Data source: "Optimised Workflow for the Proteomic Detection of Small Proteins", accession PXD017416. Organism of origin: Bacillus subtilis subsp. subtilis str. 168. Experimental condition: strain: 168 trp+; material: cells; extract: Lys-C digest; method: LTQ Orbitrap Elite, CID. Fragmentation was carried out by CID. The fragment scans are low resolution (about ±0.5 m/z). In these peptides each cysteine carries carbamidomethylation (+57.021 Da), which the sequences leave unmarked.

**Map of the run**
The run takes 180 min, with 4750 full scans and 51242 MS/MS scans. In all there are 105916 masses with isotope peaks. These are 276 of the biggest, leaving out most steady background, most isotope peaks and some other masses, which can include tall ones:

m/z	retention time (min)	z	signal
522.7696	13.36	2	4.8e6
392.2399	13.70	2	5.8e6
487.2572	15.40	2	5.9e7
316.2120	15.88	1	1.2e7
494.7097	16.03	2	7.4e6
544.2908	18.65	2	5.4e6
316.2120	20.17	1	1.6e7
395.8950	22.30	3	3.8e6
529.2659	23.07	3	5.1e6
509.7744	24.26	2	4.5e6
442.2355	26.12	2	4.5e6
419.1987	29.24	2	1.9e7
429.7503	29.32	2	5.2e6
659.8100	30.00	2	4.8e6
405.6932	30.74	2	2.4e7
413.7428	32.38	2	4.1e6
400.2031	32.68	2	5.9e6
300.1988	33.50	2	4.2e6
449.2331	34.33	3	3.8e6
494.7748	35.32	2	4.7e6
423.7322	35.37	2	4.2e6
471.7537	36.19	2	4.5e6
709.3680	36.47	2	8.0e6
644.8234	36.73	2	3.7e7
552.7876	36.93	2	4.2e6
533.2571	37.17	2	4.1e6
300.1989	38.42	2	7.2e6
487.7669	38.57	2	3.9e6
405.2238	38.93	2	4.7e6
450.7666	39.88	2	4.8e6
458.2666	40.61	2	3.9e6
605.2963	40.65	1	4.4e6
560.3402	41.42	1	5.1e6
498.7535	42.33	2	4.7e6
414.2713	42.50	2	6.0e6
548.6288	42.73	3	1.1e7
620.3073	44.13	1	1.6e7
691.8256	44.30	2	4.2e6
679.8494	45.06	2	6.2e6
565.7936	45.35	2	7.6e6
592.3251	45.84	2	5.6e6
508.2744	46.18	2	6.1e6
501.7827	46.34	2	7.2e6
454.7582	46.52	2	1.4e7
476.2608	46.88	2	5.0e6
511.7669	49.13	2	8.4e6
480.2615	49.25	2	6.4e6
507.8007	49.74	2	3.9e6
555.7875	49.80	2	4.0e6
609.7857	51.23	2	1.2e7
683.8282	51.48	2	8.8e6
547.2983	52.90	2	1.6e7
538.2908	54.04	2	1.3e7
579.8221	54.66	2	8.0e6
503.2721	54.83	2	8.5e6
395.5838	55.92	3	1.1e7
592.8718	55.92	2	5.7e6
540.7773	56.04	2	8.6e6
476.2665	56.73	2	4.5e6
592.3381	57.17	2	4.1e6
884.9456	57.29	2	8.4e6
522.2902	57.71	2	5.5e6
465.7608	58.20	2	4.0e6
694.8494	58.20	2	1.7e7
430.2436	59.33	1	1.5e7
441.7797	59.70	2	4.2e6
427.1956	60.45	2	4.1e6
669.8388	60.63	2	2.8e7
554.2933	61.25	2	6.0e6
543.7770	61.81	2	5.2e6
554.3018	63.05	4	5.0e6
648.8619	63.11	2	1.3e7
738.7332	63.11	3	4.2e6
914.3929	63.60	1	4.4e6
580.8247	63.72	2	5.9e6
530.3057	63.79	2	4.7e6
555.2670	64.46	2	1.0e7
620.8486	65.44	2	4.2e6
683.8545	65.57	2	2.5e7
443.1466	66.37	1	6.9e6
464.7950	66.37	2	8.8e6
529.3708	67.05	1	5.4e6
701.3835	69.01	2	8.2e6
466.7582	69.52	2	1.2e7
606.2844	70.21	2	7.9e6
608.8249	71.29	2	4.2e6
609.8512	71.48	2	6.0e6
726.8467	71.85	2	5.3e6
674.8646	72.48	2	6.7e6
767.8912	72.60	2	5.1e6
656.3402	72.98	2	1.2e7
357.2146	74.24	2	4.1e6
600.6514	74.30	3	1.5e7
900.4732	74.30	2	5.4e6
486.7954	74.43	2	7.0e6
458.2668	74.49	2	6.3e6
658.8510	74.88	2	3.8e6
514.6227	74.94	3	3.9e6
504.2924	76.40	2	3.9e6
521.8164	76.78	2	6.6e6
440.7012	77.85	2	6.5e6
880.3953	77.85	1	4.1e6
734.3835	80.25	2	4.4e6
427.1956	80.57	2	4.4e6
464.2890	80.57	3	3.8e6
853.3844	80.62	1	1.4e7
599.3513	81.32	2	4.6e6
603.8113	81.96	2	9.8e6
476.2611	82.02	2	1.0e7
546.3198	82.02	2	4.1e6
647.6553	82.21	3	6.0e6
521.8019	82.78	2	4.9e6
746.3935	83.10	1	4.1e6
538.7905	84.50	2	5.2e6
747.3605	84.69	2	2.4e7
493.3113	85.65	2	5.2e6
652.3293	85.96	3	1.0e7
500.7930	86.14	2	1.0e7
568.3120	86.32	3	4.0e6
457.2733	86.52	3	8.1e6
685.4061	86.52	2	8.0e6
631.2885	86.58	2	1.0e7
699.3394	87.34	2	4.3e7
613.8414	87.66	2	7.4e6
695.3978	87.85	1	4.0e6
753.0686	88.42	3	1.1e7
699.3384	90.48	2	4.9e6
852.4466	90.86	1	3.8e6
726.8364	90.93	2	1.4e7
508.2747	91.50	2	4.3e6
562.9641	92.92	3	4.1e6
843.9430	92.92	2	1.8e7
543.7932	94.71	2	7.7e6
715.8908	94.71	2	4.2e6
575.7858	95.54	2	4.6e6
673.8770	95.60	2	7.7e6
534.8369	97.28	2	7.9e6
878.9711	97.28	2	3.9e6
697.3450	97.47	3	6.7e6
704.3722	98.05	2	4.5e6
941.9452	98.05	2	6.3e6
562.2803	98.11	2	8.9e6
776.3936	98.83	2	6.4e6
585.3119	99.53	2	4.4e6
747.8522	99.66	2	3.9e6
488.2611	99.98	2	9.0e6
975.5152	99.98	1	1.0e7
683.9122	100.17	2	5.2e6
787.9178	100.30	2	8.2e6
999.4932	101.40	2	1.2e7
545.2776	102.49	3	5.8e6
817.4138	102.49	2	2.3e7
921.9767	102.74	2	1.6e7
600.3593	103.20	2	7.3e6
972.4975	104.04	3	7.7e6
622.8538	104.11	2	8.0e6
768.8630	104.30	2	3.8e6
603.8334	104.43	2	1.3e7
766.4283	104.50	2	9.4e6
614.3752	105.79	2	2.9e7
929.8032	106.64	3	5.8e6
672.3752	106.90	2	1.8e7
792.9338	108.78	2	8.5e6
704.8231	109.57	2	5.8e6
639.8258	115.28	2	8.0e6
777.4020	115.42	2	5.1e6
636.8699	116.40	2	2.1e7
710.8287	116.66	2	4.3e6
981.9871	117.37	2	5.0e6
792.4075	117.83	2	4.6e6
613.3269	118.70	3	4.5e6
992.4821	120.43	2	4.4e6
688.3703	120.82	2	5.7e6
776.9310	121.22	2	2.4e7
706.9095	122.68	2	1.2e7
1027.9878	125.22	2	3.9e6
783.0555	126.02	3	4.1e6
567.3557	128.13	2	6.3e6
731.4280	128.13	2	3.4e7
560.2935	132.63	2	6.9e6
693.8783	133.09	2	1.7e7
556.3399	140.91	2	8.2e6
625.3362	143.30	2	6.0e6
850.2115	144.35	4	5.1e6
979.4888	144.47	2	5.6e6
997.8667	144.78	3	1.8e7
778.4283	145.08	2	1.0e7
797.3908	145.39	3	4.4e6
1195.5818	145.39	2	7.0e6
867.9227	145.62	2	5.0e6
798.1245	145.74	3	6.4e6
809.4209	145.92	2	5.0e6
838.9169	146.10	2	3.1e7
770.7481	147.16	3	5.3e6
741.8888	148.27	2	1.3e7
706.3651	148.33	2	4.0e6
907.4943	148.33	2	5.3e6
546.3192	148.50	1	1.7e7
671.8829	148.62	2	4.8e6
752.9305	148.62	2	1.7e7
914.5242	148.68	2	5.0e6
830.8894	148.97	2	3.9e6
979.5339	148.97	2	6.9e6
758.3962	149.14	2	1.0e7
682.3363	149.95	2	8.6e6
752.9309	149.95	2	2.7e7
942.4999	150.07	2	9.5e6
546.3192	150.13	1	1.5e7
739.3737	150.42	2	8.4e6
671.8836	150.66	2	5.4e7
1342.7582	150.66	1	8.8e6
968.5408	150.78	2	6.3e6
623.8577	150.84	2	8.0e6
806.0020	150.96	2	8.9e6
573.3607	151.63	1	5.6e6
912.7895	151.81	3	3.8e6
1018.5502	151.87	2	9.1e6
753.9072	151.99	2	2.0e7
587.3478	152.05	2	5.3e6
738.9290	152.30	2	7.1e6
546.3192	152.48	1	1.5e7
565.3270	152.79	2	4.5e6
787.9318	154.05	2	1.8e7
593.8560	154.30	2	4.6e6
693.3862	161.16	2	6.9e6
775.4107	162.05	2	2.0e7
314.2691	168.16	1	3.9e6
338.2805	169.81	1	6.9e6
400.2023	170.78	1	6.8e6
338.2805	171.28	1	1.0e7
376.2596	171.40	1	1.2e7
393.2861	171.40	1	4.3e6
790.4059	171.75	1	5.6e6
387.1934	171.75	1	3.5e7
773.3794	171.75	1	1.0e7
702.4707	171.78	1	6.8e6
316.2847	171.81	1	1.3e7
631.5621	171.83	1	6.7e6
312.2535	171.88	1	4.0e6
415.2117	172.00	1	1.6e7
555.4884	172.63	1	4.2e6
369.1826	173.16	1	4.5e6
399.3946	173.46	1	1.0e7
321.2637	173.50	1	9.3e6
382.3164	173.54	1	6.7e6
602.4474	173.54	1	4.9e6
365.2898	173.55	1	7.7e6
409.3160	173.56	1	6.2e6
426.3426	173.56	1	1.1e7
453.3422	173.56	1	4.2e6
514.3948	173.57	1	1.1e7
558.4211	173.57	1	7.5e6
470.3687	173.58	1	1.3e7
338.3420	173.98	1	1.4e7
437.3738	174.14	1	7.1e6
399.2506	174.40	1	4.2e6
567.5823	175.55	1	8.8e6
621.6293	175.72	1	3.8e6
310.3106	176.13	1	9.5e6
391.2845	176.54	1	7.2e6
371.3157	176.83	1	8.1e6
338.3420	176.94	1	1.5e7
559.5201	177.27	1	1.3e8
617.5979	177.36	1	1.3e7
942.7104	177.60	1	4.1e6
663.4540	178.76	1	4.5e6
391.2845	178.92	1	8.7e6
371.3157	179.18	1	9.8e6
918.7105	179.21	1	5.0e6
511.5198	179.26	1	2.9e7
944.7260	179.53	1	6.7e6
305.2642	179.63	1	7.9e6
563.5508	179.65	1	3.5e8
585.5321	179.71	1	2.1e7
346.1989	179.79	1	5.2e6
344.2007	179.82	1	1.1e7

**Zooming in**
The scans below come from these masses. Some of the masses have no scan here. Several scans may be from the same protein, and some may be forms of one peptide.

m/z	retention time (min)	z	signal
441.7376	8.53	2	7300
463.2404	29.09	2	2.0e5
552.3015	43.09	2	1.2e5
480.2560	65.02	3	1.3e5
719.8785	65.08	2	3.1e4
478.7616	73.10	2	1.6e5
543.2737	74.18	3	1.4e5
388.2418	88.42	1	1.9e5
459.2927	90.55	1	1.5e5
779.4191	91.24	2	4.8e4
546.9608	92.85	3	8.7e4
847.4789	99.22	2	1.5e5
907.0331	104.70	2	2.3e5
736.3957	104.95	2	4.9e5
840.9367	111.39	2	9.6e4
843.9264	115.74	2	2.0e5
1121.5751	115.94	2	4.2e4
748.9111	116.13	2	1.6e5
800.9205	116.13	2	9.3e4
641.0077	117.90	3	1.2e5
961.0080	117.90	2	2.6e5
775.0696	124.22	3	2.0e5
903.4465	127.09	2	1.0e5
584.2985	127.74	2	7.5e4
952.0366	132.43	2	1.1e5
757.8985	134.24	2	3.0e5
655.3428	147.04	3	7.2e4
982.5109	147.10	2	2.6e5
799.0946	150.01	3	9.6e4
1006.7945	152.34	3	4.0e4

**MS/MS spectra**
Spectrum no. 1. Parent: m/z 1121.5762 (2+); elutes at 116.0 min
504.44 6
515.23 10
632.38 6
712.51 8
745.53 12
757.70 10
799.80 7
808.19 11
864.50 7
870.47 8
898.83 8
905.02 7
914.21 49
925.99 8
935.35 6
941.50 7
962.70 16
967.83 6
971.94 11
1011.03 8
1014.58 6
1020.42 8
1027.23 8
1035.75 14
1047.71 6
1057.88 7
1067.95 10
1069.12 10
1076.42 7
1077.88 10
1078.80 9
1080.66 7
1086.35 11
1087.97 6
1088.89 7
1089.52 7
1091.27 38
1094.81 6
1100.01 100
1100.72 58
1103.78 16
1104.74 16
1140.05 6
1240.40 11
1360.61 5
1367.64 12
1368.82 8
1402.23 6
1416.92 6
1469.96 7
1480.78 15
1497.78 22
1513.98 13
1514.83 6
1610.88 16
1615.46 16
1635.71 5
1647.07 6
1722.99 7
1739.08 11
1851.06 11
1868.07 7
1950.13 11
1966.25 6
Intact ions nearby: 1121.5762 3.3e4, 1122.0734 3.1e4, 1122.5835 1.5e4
What it could be:
1. (carb)-EQDVLTPRECLILQEVEK (0.85)
Peak annotations: 504.44 (y4); 515.23 (b4); 632.38 (y5); 712.51 (b6-NH3); 745.53 (y6); 757.70 (y12 2+); 808.19 (y13 2+); 864.50 (y14 2+); 914.21 (y15 2+); 962.70 (y16-H2O 2+); 971.94 (y16 2+ or y8); 1035.75 (y17 2+); 1094.81 (b9-NH3); 1367.64 (b11-NH3); 1368.82 (b11-NH3 isotope); 1416.92 (y11); 1469.96 (a12); 1480.78 (b12-NH3); 1497.78 (b12); 1513.98 (y12); 1514.83 (y12 isotope); 1610.88 (b13); 1739.08 (b14); 1851.06 (b15-NH3); 1868.07 (b15); 1950.13 (b16-NH3)

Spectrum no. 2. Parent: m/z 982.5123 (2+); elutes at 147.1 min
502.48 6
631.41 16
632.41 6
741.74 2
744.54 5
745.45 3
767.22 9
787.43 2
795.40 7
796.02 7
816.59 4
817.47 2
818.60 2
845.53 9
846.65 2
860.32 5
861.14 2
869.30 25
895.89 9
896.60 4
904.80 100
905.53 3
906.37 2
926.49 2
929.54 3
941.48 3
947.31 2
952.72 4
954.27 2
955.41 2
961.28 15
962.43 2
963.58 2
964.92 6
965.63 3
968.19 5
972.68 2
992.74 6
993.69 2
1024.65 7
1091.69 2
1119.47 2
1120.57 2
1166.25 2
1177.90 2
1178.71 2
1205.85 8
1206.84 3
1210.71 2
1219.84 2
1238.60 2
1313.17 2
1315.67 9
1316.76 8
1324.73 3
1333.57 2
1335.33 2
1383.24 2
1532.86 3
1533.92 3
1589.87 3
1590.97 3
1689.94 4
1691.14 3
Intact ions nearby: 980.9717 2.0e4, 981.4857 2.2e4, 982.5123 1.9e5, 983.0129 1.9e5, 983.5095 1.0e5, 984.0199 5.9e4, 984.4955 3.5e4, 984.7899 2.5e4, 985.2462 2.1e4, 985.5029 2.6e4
What it could be:
1. (carb)-IAFGPTENVFTIENLQK (0.85)
Peak annotations: 502.48 (y4); 631.41 (y5); 632.41 (y5 isotope); 744.54 (y6); 767.22 (y13 2+); 845.53 (y7); 846.65 (y7 isotope); 869.30 (y15 2+); 904.80 (y16 2+); 972.68 (b9); 992.74 (y8); 993.69 (y8 isotope); 1205.85 (y10); 1206.84 (y10 isotope); 1315.67 (b12-H2O); 1532.86 (y13); 1533.92 (y13 isotope); 1589.87 (y14); 1590.97 (y14 isotope); 1689.94 (b15); 1691.14 (b15 isotope)

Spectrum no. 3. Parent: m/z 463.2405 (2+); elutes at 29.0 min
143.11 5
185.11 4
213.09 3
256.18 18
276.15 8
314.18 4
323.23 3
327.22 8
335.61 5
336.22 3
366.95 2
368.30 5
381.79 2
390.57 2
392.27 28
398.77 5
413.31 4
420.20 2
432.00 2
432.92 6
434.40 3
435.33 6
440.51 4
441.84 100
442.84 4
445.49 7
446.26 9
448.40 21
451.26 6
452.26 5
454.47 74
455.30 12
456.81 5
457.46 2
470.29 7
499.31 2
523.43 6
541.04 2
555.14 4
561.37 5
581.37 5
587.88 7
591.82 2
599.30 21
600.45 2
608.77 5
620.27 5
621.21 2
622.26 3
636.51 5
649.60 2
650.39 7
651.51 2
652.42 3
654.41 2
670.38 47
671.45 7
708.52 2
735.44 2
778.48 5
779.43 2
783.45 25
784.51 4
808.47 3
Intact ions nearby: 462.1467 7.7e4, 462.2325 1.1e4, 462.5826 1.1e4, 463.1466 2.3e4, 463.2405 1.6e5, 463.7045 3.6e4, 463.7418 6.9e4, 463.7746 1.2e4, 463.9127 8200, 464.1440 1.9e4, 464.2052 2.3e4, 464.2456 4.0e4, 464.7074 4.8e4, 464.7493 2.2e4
What it could be:
1. (carb)-VLAEGHKE (0.85)
Peak annotations: 143.11 (b1); 256.18 (b2); 276.15 (y2); 327.22 (b3); 392.27 (y7 2+); 413.31 (y3); 454.47 (precursor-H2O 2+); 470.29 (y4); 581.37 (y5-H2O); 599.30 (y5); 600.45 (y5 isotope); 650.39 (b6); 651.51 (b6 isotope); 652.42 (y6-H2O); 670.38 (y6); 671.45 (y6 isotope); 778.48 (b7); 779.43 (b7 isotope); 783.45 (y7); 784.51 (y7 isotope)

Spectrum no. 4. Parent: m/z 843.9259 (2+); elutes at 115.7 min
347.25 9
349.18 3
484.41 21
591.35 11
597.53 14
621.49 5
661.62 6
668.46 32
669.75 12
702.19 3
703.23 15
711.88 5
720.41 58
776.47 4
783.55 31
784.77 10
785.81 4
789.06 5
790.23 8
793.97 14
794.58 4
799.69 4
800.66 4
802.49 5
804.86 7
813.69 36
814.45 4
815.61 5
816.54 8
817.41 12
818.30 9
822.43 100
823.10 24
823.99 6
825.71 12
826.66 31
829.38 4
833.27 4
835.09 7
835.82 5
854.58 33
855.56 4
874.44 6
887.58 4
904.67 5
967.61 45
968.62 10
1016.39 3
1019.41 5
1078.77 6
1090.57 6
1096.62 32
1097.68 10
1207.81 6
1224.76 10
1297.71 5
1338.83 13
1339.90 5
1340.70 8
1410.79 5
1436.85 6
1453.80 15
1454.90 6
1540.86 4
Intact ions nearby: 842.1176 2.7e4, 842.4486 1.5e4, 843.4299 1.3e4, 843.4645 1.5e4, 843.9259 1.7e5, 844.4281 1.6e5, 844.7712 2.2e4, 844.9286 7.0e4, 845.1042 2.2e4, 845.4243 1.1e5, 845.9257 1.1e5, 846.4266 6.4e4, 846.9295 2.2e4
What it could be:
1. (carb)-GFTNQEIADALHLSK (0.85)
Peak annotations: 347.25 (y3); 349.18 (b3); 484.41 (y4); 591.35 (b5); 597.53 (y5); 668.46 (y6); 669.75 (y12 2+); 703.23 (b6-NH3); 720.41 (b6); 783.55 (y7); 793.97 (y14 2+); 815.61 (b7-H2O); 816.54 (b7-NH3); 835.09 (precursor-H2O 2+); 854.58 (y8); 855.56 (y8 isotope); 887.58 (b8-NH3); 967.61 (y9); 968.62 (y9 isotope); 1019.41 (b9); 1078.77 (y10-H2O); 1090.57 (b10); 1096.62 (y10); 1097.68 (y10 isotope); 1207.81 (y11-NH3); 1224.76 (y11); 1338.83 (y12); 1339.90 (y12 isotope); 1340.70 (b12); 1436.85 (b13-NH3); 1453.80 (b13); 1454.90 (b13 isotope); 1540.86 (b14)

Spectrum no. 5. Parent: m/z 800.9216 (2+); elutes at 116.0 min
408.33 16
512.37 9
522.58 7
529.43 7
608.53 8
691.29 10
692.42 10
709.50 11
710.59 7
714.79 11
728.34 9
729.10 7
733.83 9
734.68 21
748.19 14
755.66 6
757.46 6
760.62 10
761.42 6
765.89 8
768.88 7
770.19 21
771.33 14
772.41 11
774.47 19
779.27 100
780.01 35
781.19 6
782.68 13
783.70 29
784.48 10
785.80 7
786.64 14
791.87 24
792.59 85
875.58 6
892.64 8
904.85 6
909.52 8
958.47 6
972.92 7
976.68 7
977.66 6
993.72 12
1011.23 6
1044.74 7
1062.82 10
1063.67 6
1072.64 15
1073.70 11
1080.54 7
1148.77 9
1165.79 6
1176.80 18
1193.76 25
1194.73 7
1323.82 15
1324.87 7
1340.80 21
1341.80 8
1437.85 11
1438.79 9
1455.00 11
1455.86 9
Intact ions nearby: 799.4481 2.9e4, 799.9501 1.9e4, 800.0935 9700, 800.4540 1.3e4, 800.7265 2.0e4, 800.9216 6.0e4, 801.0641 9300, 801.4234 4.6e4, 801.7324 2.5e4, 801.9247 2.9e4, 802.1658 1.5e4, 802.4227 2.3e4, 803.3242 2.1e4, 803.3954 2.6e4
What it could be:
1. (carb)-RSIEYSLTSIFNK (0.75)
Peak annotations: 408.33 (y3); 512.37 (b4-NH3); 529.43 (b4); 608.53 (y5); 709.50 (y6); 779.27 (b6); 791.87 (precursor-H2O 2+); 875.58 (b7-NH3); 892.64 (b7); 909.52 (y8); 976.68 (b8-NH3); 993.72 (b8); 1072.64 (y9); 1073.70 (y9 isotope); 1080.54 (b9); 1165.79 (a10); 1193.76 (b10); 1194.73 (b10 isotope); 1323.82 (b11-NH3); 1324.87 (b11-NH3 isotope); 1340.80 (b11); 1341.80 (b11 isotope); 1437.85 (b12-NH3); 1438.79 (b12-NH3 isotope)

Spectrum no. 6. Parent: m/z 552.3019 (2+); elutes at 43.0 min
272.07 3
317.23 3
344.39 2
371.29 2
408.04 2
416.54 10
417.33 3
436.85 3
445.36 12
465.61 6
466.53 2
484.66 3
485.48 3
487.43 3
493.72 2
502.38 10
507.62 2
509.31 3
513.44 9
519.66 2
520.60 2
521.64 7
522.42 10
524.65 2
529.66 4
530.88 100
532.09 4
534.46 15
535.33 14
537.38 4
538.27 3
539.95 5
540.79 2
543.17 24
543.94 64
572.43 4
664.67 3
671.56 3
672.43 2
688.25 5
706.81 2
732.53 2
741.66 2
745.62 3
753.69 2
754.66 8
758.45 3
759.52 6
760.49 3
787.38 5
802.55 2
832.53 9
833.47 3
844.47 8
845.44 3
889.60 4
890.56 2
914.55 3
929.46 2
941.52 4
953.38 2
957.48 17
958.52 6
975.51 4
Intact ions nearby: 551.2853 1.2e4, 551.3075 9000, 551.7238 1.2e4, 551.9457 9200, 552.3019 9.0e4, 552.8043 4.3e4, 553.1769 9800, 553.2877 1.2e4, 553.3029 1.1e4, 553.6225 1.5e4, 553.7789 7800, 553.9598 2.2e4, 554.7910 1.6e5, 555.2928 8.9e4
What it could be:
1. (carb)-GNGPYRVGLK (0.85)
Peak annotations: 272.07 (b3); 317.23 (y3); 445.36 (y8 2+); 502.38 (y9 2+); 543.17 (precursor-H2O 2+); 572.43 (y5); 688.25 (b6); 787.38 (b7); 832.53 (y7); 833.47 (y7 isotope); 844.47 (b8); 845.44 (b8 isotope); 889.60 (y8); 890.56 (y8 isotope); 957.48 (b9); 958.52 (b9 isotope)

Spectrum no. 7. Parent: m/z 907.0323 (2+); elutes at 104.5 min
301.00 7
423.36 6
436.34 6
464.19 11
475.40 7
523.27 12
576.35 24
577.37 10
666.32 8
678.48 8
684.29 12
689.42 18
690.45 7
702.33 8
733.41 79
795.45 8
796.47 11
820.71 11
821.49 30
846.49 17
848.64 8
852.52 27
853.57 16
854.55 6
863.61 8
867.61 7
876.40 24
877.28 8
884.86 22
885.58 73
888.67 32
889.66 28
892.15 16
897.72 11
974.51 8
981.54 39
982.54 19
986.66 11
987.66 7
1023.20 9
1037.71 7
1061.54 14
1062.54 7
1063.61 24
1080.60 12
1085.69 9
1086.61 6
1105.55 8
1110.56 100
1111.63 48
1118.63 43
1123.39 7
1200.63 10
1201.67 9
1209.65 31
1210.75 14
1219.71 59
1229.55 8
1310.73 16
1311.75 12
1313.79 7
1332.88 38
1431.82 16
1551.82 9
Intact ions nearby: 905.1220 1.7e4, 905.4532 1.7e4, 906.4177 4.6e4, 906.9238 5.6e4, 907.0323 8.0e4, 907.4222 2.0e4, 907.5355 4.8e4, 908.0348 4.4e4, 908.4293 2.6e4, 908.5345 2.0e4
What it could be:
1. (carb)-KPIVITGSQIPITFQK (0.70)
2. K(carb)PIVITGSQIPITFQK (0.20)
The peaks do not settle the modification site.
Peak annotations, taking the likeliest candidate: 464.19 (b4-NH3); 523.27 (y4); 576.35 (b5-H2O); 678.48 (b6-NH3); 733.41 (y6); 821.49 (b8-H2O or y15 2+); 846.49 (y7); 974.51 (y8); 1061.54 (y9); 1063.61 (b10-NH3); 1080.60 (b10); 1118.63 (y10); 1219.71 (y11); 1332.88 (y12); 1431.82 (y13)

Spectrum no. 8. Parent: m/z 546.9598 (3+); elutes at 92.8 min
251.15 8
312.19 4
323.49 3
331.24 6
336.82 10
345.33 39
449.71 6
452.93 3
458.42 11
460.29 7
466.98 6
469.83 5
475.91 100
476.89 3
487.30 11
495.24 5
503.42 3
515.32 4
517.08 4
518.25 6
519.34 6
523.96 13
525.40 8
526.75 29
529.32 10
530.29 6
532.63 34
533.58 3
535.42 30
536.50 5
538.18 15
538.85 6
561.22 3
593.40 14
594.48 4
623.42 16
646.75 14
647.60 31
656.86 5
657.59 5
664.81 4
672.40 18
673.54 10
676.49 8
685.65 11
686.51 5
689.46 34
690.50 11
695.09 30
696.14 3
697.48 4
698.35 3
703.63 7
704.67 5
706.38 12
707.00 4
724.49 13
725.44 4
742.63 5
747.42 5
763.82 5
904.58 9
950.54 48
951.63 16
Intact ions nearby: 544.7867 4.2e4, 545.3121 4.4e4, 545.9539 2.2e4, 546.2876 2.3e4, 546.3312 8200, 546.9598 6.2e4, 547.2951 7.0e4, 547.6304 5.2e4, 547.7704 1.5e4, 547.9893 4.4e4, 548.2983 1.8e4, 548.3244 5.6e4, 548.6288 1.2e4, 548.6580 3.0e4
What it could be:
1. LHPGLK(carb)PEMFDALK (0.90)
Peak annotations: 251.15 (b2); 331.24 (y3); 345.33 (b6 2+); 458.42 (b8 2+); 475.91 (y8 2+); 518.25 (b5); 523.96 (b9 2+); 593.40 (y5); 594.48 (y5 isotope); 646.75 (y11 2+); 672.40 (b6-NH3); 673.54 (b6-NH3 isotope); 689.46 (b6); 695.09 (y12 2+); 706.38 (y6-H2O); 724.49 (y6); 725.44 (y6 isotope); 950.54 (y8); 951.63 (y8 isotope)

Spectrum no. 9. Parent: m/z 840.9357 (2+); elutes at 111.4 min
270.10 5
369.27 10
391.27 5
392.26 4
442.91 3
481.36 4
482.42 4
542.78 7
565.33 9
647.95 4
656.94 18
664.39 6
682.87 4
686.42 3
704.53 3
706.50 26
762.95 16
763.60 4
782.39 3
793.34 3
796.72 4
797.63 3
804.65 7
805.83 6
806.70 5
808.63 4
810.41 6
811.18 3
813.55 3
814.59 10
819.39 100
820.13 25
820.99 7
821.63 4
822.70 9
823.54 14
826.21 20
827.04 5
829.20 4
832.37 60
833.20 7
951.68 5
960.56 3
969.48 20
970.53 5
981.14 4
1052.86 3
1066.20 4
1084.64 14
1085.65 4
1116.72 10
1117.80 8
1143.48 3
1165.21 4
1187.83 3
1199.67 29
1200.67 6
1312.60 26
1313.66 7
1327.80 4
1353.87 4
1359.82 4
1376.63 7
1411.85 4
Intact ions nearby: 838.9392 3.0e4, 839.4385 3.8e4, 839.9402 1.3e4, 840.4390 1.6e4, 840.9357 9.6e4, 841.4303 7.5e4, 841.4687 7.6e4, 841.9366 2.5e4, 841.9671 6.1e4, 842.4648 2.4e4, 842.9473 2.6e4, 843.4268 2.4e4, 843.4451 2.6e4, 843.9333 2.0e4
What it could be:
1. (carb)-ILVIDDHPAVMEGTK (0.85)
Peak annotations: 270.10 (b2); 369.27 (b3); 542.78 (y10 2+); 565.33 (y5); 656.94 (y12 2+); 664.39 (y6); 706.50 (y13 2+); 762.95 (y14 2+); 814.59 (y8-H2O); 832.37 (y8); 833.20 (y8 isotope); 969.48 (y9); 970.53 (y9 isotope); 1084.64 (y10); 1085.65 (y10 isotope); 1116.72 (b10); 1117.80 (b10 isotope); 1199.67 (y11); 1200.67 (y11 isotope); 1312.60 (y12); 1313.66 (y12 isotope); 1376.63 (b12); 1411.85 (y13)

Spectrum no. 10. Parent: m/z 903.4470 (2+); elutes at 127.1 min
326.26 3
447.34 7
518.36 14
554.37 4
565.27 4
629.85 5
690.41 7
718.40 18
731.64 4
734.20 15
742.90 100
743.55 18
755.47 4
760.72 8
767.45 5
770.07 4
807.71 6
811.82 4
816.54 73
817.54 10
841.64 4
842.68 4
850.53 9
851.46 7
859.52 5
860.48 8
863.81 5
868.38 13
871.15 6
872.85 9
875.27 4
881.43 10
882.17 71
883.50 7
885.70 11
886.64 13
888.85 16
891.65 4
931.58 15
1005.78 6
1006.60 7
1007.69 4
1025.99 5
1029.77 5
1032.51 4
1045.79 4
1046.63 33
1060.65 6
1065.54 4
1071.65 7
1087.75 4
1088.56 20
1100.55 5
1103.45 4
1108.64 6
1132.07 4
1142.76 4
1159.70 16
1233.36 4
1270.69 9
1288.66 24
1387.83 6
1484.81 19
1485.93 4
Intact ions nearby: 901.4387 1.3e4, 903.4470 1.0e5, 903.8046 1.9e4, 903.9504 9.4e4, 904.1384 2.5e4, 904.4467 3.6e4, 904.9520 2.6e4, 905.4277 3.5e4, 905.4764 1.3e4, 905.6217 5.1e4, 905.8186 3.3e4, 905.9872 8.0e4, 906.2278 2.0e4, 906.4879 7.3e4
What it could be:
1. (carb)-MFPVELDNVTVAYHK (0.85)
Peak annotations: 447.34 (y3); 518.36 (y4 or b4); 718.40 (y6); 734.20 (y13-H2O 2+); 742.90 (y13 2+); 816.54 (y14 2+); 817.54 (y7); 931.58 (y8); 1046.63 (y9); 1060.65 (a9); 1071.65 (b9-NH3); 1088.56 (b9); 1142.76 (y10-NH3); 1159.70 (y10); 1270.69 (b11-H2O or y11-H2O); 1288.66 (b11 or y11); 1387.83 (y12); 1484.81 (y13); 1485.93 (y13 isotope)

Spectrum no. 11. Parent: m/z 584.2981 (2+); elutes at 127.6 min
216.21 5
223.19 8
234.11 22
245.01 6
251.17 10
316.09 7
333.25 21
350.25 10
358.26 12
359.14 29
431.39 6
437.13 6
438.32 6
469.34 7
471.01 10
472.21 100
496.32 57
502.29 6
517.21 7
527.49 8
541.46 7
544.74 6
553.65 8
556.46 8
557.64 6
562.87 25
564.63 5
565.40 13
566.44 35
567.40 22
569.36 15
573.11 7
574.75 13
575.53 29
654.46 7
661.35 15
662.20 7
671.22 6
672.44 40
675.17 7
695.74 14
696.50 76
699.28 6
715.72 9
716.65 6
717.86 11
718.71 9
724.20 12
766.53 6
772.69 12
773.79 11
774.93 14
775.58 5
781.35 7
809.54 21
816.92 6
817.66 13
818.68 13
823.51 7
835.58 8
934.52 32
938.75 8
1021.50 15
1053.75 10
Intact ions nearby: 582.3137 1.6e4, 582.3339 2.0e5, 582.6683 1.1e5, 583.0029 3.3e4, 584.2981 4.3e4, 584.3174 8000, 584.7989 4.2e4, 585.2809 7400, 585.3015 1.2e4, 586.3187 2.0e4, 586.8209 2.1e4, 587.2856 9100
What it could be:
1. (carb)-ADELLSYVSK (0.90)
Peak annotations: 216.21 (y2-H2O); 234.11 (y2); 333.25 (y3); 359.14 (b3); 472.21 (b4); 496.32 (y4); 527.49 (y9 2+); 575.53 (precursor-H2O 2+); 654.46 (b6-H2O); 672.44 (b6); 696.50 (y6); 809.54 (y7); 934.52 (b8); 1021.50 (b9)

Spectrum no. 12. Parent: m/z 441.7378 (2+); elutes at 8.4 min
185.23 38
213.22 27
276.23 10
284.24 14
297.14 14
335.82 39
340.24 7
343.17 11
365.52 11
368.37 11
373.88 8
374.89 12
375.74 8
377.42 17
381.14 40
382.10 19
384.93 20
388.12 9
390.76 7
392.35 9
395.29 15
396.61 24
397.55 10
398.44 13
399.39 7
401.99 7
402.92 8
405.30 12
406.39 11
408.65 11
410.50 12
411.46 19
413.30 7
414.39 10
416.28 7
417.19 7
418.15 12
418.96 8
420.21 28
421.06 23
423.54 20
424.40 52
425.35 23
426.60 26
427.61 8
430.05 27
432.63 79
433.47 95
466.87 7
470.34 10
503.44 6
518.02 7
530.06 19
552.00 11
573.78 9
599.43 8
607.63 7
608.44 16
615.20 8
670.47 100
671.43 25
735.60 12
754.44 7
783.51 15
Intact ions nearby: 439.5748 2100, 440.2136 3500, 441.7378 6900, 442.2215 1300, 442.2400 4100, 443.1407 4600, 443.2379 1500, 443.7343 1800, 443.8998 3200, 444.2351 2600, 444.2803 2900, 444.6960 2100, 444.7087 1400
Relative to scan 3, the neutral mass is about 43.01 Da lighter. The peaks in common include scan 3's y2, y5, y6, y7 and y7 2+. Shifted by that mass: scan 3's b2 to 213.22, b3 to 284.24, b6 to 607.63, b7 to 735.60.
What it could be:
1. VLAEGHKE (0.98)
Peak annotations: 185.23 (a2); 213.22 (b2); 276.23 (y2); 284.24 (b3); 335.82 (y6 2+); 392.35 (y7 2+); 395.29 (b4-H2O or y3-H2O); 432.63 (precursor-H2O 2+); 470.34 (y4 or b5); 599.43 (y5); 607.63 (b6); 670.47 (y6); 671.43 (y6 isotope); 735.60 (b7); 783.51 (y7)

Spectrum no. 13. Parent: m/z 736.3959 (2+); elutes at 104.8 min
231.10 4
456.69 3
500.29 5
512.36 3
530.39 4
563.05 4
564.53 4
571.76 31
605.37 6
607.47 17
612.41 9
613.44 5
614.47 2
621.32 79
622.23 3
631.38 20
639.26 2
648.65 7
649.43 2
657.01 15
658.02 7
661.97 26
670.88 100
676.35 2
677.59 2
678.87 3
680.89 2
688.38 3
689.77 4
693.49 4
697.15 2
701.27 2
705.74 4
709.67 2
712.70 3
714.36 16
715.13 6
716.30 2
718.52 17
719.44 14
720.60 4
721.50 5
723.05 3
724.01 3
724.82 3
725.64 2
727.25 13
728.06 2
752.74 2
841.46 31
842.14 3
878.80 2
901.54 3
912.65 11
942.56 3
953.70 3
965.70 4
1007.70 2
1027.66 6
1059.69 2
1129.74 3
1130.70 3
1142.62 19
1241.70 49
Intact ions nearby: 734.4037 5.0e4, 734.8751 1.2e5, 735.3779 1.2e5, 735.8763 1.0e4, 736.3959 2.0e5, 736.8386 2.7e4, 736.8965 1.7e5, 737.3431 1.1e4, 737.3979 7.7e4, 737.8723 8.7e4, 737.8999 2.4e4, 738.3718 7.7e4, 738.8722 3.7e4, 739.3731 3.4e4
What it could be:
1. RIMETPIADDVVL (0.99)
Peak annotations: 231.10 (y2); 512.36 (b4-H2O); 530.39 (b4); 571.76 (b10 2+); 612.41 (b11-H2O 2+); 621.32 (b11 2+); 631.38 (b5 or y6); 661.97 (b12-H2O 2+); 670.88 (b12 2+); 727.25 (precursor-H2O 2+); 841.46 (y8 or b7); 912.65 (b8); 942.56 (y9); 1027.66 (b9); 1142.62 (b10); 1241.70 (b11)

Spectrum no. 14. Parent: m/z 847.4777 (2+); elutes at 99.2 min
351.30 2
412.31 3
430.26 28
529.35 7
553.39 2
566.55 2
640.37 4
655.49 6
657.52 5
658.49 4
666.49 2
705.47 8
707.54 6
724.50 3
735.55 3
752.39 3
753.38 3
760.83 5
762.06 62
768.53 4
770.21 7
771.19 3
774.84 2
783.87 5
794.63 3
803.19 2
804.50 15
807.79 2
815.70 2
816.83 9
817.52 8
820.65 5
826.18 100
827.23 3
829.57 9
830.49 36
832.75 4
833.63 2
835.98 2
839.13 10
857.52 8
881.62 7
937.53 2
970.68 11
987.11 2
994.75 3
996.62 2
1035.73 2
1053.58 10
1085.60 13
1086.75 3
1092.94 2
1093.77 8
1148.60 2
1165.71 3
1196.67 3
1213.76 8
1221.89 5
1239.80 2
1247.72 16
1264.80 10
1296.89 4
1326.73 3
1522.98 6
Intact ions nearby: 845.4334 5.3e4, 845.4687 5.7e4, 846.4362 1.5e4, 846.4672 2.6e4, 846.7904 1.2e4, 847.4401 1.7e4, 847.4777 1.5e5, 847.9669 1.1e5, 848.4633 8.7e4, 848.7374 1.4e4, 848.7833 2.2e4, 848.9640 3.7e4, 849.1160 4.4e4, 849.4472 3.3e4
What it could be:
1. (carb)-KPVLQDISLQVPEGK (0.80)
2. K(carb)PVLQDISLQVPEGK (0.05)
The peaks do not settle the modification site.
Peak annotations, taking the likeliest candidate: 351.30 (b3-NH3); 412.31 (y4-H2O); 430.26 (y4); 529.35 (y5); 640.37 (y6-NH3); 657.52 (y6); 707.54 (b6-NH3); 724.50 (b6); 752.39 (y7-H2O); 762.06 (y14 2+); 857.52 (y8); 970.68 (y9); 1085.60 (y10); 1086.75 (y10 isotope); 1148.60 (b10-NH3); 1165.71 (b10); 1196.67 (y11-NH3); 1213.76 (y11); 1247.72 (b11-NH3); 1264.80 (b11); 1326.73 (y12); 1522.98 (y14)

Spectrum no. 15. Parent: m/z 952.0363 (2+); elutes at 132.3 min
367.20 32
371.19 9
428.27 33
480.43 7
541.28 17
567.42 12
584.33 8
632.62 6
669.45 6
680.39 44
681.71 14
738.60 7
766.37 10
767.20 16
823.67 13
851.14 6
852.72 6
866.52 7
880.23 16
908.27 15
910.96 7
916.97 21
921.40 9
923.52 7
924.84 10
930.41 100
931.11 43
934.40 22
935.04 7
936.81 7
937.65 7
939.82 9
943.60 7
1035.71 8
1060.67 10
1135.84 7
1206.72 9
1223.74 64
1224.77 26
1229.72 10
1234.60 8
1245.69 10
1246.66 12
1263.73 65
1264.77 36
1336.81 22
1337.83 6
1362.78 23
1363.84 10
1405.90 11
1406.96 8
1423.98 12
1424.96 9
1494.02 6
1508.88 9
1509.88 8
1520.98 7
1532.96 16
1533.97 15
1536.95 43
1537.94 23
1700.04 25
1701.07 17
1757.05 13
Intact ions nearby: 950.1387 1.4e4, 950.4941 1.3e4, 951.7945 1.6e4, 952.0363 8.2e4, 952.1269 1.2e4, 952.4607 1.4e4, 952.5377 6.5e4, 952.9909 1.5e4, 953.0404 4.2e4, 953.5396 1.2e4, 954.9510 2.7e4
What it could be:
1. (carb)-TILGLVPRASGDISIYGK (0.90)
Peak annotations: 367.20 (y3); 371.19 (b3); 428.27 (b4); 480.43 (y4); 541.28 (b5); 567.42 (y5); 632.62 (y12 2+); 680.39 (y6); 738.60 (y14 2+); 767.20 (y15 2+); 823.67 (y16 2+); 880.23 (y17 2+); 1206.72 (b12-NH3); 1223.74 (b12); 1224.77 (b12 isotope); 1245.69 (y12-H2O); 1246.66 (y12-NH3); 1263.73 (y12); 1264.77 (y12 isotope); 1336.81 (b13); 1337.83 (b13 isotope); 1362.78 (y13); 1363.84 (y13 isotope); 1405.90 (b14-H2O); 1423.98 (b14); 1424.96 (b14 isotope); 1532.96 (y15); 1533.97 (y15 isotope); 1536.95 (b15); 1537.94 (b15 isotope); 1700.04 (b16); 1701.07 (b16 isotope); 1757.05 (b17)

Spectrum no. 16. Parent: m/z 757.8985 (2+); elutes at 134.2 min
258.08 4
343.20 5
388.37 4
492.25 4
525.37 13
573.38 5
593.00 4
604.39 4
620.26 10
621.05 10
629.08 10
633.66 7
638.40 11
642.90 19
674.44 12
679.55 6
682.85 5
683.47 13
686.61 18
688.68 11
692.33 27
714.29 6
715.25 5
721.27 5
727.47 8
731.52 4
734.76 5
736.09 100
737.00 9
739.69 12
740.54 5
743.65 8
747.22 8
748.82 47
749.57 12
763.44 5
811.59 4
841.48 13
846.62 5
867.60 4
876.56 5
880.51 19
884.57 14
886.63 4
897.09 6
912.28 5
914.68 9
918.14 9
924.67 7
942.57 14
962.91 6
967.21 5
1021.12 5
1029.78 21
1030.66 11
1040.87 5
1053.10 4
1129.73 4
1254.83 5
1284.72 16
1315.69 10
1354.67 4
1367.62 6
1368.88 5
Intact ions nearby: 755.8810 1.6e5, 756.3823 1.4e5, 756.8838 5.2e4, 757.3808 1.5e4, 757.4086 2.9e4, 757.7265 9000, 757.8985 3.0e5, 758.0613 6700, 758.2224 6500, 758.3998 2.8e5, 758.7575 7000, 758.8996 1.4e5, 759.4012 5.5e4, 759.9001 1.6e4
Against scan 13, the neutral mass is about 43.01 Da heavier. Recurring here: that scan's y9. Moved by the same mass, divided by the ion's charge: that scan's b4 to 573.38, b11 to 1284.72, b11 2+ to 642.90, b12 2+ to 692.33.
What it could be:
1. (carb)-RIMETPIADDVVL (0.85)
Peak annotations: 573.38 (b4); 642.90 (b11 2+); 674.44 (b5); 692.33 (b12 2+); 748.82 (precursor-H2O 2+); 841.48 (y8); 867.60 (b7-NH3); 884.57 (b7); 924.67 (y9-H2O); 942.57 (y9); 1284.72 (b11); 1315.69 (y12)

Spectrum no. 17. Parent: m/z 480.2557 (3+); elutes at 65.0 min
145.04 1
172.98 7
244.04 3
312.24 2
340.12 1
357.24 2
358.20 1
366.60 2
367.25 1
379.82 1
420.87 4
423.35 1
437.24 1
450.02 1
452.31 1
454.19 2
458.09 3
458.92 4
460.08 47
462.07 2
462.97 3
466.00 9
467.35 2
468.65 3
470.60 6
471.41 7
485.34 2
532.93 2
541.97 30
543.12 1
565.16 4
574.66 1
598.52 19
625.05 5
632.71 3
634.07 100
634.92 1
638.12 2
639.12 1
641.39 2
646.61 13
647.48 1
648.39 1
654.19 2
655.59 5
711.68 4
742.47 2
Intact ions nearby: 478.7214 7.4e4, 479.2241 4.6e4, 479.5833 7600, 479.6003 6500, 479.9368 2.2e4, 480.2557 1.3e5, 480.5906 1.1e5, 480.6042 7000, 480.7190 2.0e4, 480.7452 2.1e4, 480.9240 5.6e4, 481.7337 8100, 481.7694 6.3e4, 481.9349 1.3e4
What it could be:
1. (carb)-EALLEAKDEIHK (0.85)
Peak annotations: 172.98 (b1); 244.04 (b2); 420.87 (y7 2+); 485.34 (y8 2+); 532.93 (y9-H2O 2+); 541.97 (y9 2+); 598.52 (y10 2+); 634.07 (y11 2+); 646.61 (b11 2+)

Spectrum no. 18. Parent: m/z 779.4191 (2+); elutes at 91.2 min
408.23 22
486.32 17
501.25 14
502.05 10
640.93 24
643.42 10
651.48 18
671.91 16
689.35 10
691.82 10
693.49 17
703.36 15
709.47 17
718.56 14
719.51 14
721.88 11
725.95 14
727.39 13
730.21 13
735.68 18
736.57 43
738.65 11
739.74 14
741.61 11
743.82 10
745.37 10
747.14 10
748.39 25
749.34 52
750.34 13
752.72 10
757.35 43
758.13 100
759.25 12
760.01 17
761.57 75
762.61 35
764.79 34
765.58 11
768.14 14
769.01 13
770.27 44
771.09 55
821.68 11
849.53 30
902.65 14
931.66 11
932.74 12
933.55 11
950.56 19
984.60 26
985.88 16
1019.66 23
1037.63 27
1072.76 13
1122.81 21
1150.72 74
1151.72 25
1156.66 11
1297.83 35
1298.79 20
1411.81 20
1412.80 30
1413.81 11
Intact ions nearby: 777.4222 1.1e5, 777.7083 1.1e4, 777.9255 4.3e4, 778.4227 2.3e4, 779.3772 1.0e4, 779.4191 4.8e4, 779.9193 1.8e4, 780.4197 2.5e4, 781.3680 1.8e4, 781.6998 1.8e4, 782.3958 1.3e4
What it could be:
1. RSIEYSLTSIFNK (0.99)
Peak annotations: 408.23 (y3); 486.32 (b4); 709.47 (y6); 736.57 (b6); 770.27 (precursor-H2O 2+); 849.53 (b7); 950.56 (b8); 1019.66 (b9-H2O); 1037.63 (b9); 1072.76 (y9); 1150.72 (b10); 1151.72 (b10 isotope); 1297.83 (b11); 1298.79 (b11 isotope); 1411.81 (b12)

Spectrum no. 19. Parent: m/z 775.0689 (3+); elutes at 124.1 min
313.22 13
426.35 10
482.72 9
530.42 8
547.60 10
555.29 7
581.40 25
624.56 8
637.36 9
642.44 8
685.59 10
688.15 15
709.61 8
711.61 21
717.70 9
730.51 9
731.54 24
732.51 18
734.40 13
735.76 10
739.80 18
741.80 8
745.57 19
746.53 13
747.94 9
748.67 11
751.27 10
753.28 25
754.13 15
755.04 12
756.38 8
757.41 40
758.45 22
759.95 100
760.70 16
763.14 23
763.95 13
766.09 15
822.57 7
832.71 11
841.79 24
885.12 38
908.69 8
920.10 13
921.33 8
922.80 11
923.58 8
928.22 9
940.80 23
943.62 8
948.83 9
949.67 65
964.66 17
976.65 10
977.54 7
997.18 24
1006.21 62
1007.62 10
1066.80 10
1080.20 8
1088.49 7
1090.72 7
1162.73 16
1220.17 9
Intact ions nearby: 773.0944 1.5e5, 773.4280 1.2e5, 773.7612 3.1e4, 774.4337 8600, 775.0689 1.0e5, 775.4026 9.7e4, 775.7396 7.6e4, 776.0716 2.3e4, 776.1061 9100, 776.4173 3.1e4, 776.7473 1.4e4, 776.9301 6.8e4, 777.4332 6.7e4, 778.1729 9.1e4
What it could be:
1. (carb)-GIVIESYGSGGVPFEGRDILSK (0.40)
Peak annotations: 313.22 (b3); 426.35 (b4); 555.29 (b5); 642.44 (b6); 688.15 (y13 2+); 731.54 (y6 or y14 2+); 741.80 (y21 3+); 759.95 (y15 2+); 841.79 (y16 2+); 885.12 (y17 2+); 949.67 (y18 2+ or b9); 1006.21 (y19 2+); 1080.20 (b21-H2O 2+); 1162.73 (b12)

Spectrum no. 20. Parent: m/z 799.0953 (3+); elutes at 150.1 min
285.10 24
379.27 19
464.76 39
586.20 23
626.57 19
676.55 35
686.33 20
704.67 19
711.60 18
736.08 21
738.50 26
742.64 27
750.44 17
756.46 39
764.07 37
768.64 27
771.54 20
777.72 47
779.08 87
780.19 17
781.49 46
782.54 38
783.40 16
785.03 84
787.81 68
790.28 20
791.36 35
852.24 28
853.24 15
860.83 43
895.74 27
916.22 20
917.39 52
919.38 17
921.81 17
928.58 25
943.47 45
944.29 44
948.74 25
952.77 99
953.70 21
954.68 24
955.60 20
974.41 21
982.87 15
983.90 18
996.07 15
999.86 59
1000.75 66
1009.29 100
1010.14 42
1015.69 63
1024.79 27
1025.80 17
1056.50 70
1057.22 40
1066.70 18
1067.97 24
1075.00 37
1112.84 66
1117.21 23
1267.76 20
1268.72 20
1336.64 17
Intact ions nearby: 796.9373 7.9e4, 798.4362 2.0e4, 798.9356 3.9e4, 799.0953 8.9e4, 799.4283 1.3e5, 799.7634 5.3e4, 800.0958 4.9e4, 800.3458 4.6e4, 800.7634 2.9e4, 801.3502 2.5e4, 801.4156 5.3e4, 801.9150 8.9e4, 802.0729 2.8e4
What it could be:
1. (carb)-QIILERVENELSHDIAIMTK (0.85)
Peak annotations: 285.10 (b2); 379.27 (y3); 586.20 (y15 3+); 676.55 (y6); 686.33 (y12 2+); 704.67 (y18 3+); 768.64 (a6); 791.36 (y7); 860.83 (b14 2+); 895.74 (b7); 917.39 (b15 2+); 928.58 (y8); 943.47 (y16 2+); 952.77 (b16 2+); 999.86 (y17 2+); 1009.29 (b17 2+); 1015.69 (y9); 1024.79 (b8); 1025.80 (b8 isotope); 1056.50 (y18 2+); 1075.00 (b18 2+); 1112.84 (y19 2+); 1267.76 (b10); 1268.72 (b10 isotope)

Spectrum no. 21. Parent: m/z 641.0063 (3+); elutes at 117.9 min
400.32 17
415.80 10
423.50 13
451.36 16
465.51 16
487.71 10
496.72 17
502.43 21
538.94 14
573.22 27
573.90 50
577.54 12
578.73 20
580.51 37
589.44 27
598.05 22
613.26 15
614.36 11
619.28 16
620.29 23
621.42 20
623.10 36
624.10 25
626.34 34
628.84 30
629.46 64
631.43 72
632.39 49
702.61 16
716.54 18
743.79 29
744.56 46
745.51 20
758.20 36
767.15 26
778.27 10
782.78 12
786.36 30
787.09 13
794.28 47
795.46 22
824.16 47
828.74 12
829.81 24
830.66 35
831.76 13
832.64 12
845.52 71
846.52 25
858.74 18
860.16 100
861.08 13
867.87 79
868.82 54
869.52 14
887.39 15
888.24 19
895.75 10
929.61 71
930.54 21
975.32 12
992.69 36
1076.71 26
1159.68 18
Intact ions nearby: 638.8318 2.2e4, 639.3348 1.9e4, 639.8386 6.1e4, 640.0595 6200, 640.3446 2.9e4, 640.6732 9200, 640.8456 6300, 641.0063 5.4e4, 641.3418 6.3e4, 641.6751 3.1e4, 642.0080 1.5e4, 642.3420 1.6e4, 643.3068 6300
Compared with scan 2, the neutral mass is about 43.01 Da lighter. Recurring here: scan 2's y4, y5, y6, y7, y8 and y13 2+. Moved by the same mass: that scan's b9 to 929.61.
What it could be:
1. IAFGPTENVFTIENLQK (0.99)
Peak annotations: 415.80 (b8 2+); 423.50 (y7 2+); 465.51 (b9 2+); 502.43 (y4); 538.94 (b10 2+); 580.51 (b11-H2O 2+); 589.44 (b11 2+); 631.43 (y5); 716.54 (b7); 744.56 (y6); 745.51 (y6 isotope); 767.15 (y13 2+); 824.16 (b15 2+); 830.66 (b8); 831.76 (b8 isotope); 845.52 (y7); 846.52 (y7 isotope); 888.24 (b16 2+); 929.61 (b9); 930.54 (b9 isotope); 992.69 (y8); 1076.71 (b10); 1159.68 (b11-H2O)

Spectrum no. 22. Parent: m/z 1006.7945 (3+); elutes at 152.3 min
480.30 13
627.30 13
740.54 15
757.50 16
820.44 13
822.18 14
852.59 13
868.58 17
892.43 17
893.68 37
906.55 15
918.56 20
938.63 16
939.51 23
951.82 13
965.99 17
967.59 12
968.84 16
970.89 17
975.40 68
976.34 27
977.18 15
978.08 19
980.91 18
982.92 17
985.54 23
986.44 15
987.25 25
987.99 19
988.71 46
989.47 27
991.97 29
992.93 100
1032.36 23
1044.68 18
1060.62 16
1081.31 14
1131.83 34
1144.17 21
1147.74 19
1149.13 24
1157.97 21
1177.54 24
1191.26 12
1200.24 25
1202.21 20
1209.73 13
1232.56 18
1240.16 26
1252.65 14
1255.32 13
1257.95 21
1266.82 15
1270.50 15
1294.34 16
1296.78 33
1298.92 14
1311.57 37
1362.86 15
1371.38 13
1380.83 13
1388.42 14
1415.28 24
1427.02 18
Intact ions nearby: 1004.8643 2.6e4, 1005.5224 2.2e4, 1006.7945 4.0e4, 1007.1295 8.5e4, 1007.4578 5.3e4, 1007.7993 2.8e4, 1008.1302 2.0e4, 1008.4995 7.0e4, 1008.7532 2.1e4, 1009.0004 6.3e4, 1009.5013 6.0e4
What it could be:
1. (carb)-SYDAFESINYPYIAFINEDGIEYNK (0.40)
Peak annotations: 480.30 (b4); 627.30 (b5); 820.44 (y7-H2O); 893.68 (y15 2+); 967.59 (y8); 975.40 (y16 2+); 1032.36 (y17 2+); 1081.31 (y9); 1131.83 (y19 2+); 1270.50 (y21 2+); 1296.78 (y22-H2O 2+)

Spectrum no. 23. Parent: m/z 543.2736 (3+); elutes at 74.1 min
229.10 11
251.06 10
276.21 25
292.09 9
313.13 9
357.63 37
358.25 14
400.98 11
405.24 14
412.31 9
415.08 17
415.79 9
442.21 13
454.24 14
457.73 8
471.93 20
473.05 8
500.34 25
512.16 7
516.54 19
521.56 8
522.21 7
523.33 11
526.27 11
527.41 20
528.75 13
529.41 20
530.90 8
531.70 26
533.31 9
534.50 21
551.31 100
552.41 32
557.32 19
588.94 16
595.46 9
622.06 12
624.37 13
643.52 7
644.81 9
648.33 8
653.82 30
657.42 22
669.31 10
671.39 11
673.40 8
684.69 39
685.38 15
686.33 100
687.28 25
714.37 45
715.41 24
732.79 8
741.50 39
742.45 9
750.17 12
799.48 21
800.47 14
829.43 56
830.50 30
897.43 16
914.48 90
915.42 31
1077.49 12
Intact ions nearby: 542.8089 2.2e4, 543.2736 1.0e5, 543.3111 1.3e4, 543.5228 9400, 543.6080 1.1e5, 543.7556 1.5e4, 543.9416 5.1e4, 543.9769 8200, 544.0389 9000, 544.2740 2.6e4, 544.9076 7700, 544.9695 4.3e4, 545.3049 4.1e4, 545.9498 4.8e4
What it could be:
1. (carb)-RIEDELDYPGHIK (0.80)
Peak annotations: 276.21 (y5 2+); 313.13 (b2); 357.63 (y6 2+); 415.08 (y7 2+); 442.21 (b3); 454.24 (y4); 457.73 (b7 2+); 471.93 (y8 2+); 533.31 (y5-H2O); 551.31 (y5); 552.41 (y5 isotope); 557.32 (b4); 669.31 (b5-NH3); 684.69 (b11 2+); 686.33 (b5); 687.28 (b5 isotope); 714.37 (y6); 715.41 (y6 isotope); 741.50 (b12 2+); 799.48 (b6); 800.47 (b6 isotope); 829.43 (y7); 830.50 (y7 isotope); 914.48 (b7); 915.42 (b7 isotope); 1077.49 (b8)

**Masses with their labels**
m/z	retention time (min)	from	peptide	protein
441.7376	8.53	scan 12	VLAEGHKE	mntB
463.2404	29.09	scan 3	(carb)-VLAEGHKE	mntB
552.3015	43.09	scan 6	(carb)-GNGPYRVGLK	yojF
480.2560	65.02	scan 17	(carb)-EALLEAKDEIHK	rny
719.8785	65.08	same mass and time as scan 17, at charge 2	(carb)-EALLEAKDEIHK	rny
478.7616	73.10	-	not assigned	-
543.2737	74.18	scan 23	(carb)-RIEDELDYPGHIK (uncertain)	rny, if the peptide is right
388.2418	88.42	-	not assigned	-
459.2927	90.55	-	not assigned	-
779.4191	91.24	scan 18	RSIEYSLTSIFNK	comA
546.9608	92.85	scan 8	LHPGLK(carb)PEMFDALK	ansA
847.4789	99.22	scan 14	(carb)-KPVLQDISLQVPEGK (site uncertain)	mntB
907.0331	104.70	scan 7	(carb)-KPIVITGSQIPITFQK (site uncertain)	ansA
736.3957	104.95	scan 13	RIMETPIADDVVL	ansA
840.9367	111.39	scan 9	(carb)-ILVIDDHPAVMEGTK	comA
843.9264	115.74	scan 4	(carb)-GFTNQEIADALHLSK	comA
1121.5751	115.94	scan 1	(carb)-EQDVLTPRECLILQEVEK	comA
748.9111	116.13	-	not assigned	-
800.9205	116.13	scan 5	(carb)-RSIEYSLTSIFNK (uncertain)	comA, if the peptide is right
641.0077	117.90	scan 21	IAFGPTENVFTIENLQK	mntB
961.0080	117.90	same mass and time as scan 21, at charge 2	IAFGPTENVFTIENLQK	mntB
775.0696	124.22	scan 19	(carb)-GIVIESYGSGGVPFEGRDILSK (only a guess)	ansA, if the peptide is right
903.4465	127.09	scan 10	(carb)-MFPVELDNVTVAYHK	mntB
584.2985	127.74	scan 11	(carb)-ADELLSYVSK	ansA
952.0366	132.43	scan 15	(carb)-TILGLVPRASGDISIYGK	mntB
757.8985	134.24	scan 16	(carb)-RIMETPIADDVVL	ansA
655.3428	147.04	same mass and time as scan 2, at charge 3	(carb)-IAFGPTENVFTIENLQK	mntB
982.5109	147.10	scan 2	(carb)-IAFGPTENVFTIENLQK	mntB
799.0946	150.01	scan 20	(carb)-QIILERVENELSHDIAIMTK	rny
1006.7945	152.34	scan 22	(carb)-SYDAFESINYPYIAFINEDGIEYNK (only a guess)	ansA, if the peptide is right

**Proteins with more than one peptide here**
- Scans 1, 4, 9 and 18: 4 peptides of Transcriptional regulatory protein ComA (comA, P14204). These scans cover residues 4-18 and 150-195 of its 214 residues. Scan 5 may belong here too.
- Scans 2, 3, 10, 12, 14, 15 and 21: 5 peptides of Manganese transport system ATP-binding protein MntB (mntB, O34338). These scans cover residues 1-30, 48-65, 214-230 and 243-250 of its 250 residues.
- Scans 7, 8, 11, 13 and 16: 4 peptides of L-asparaginase 1 (ansA, P26900). These scans cover residues 28-37, 104-119, 210-223 and 317-329 of its 329 residues. Scans 19 and 22 may belong here too.
- Scans 17 and 20: 2 peptides of Ribonuclease Y (rny, O31774). These scans cover residues 57-68 and 157-176 of its 520 residues. Scan 23 may belong here too.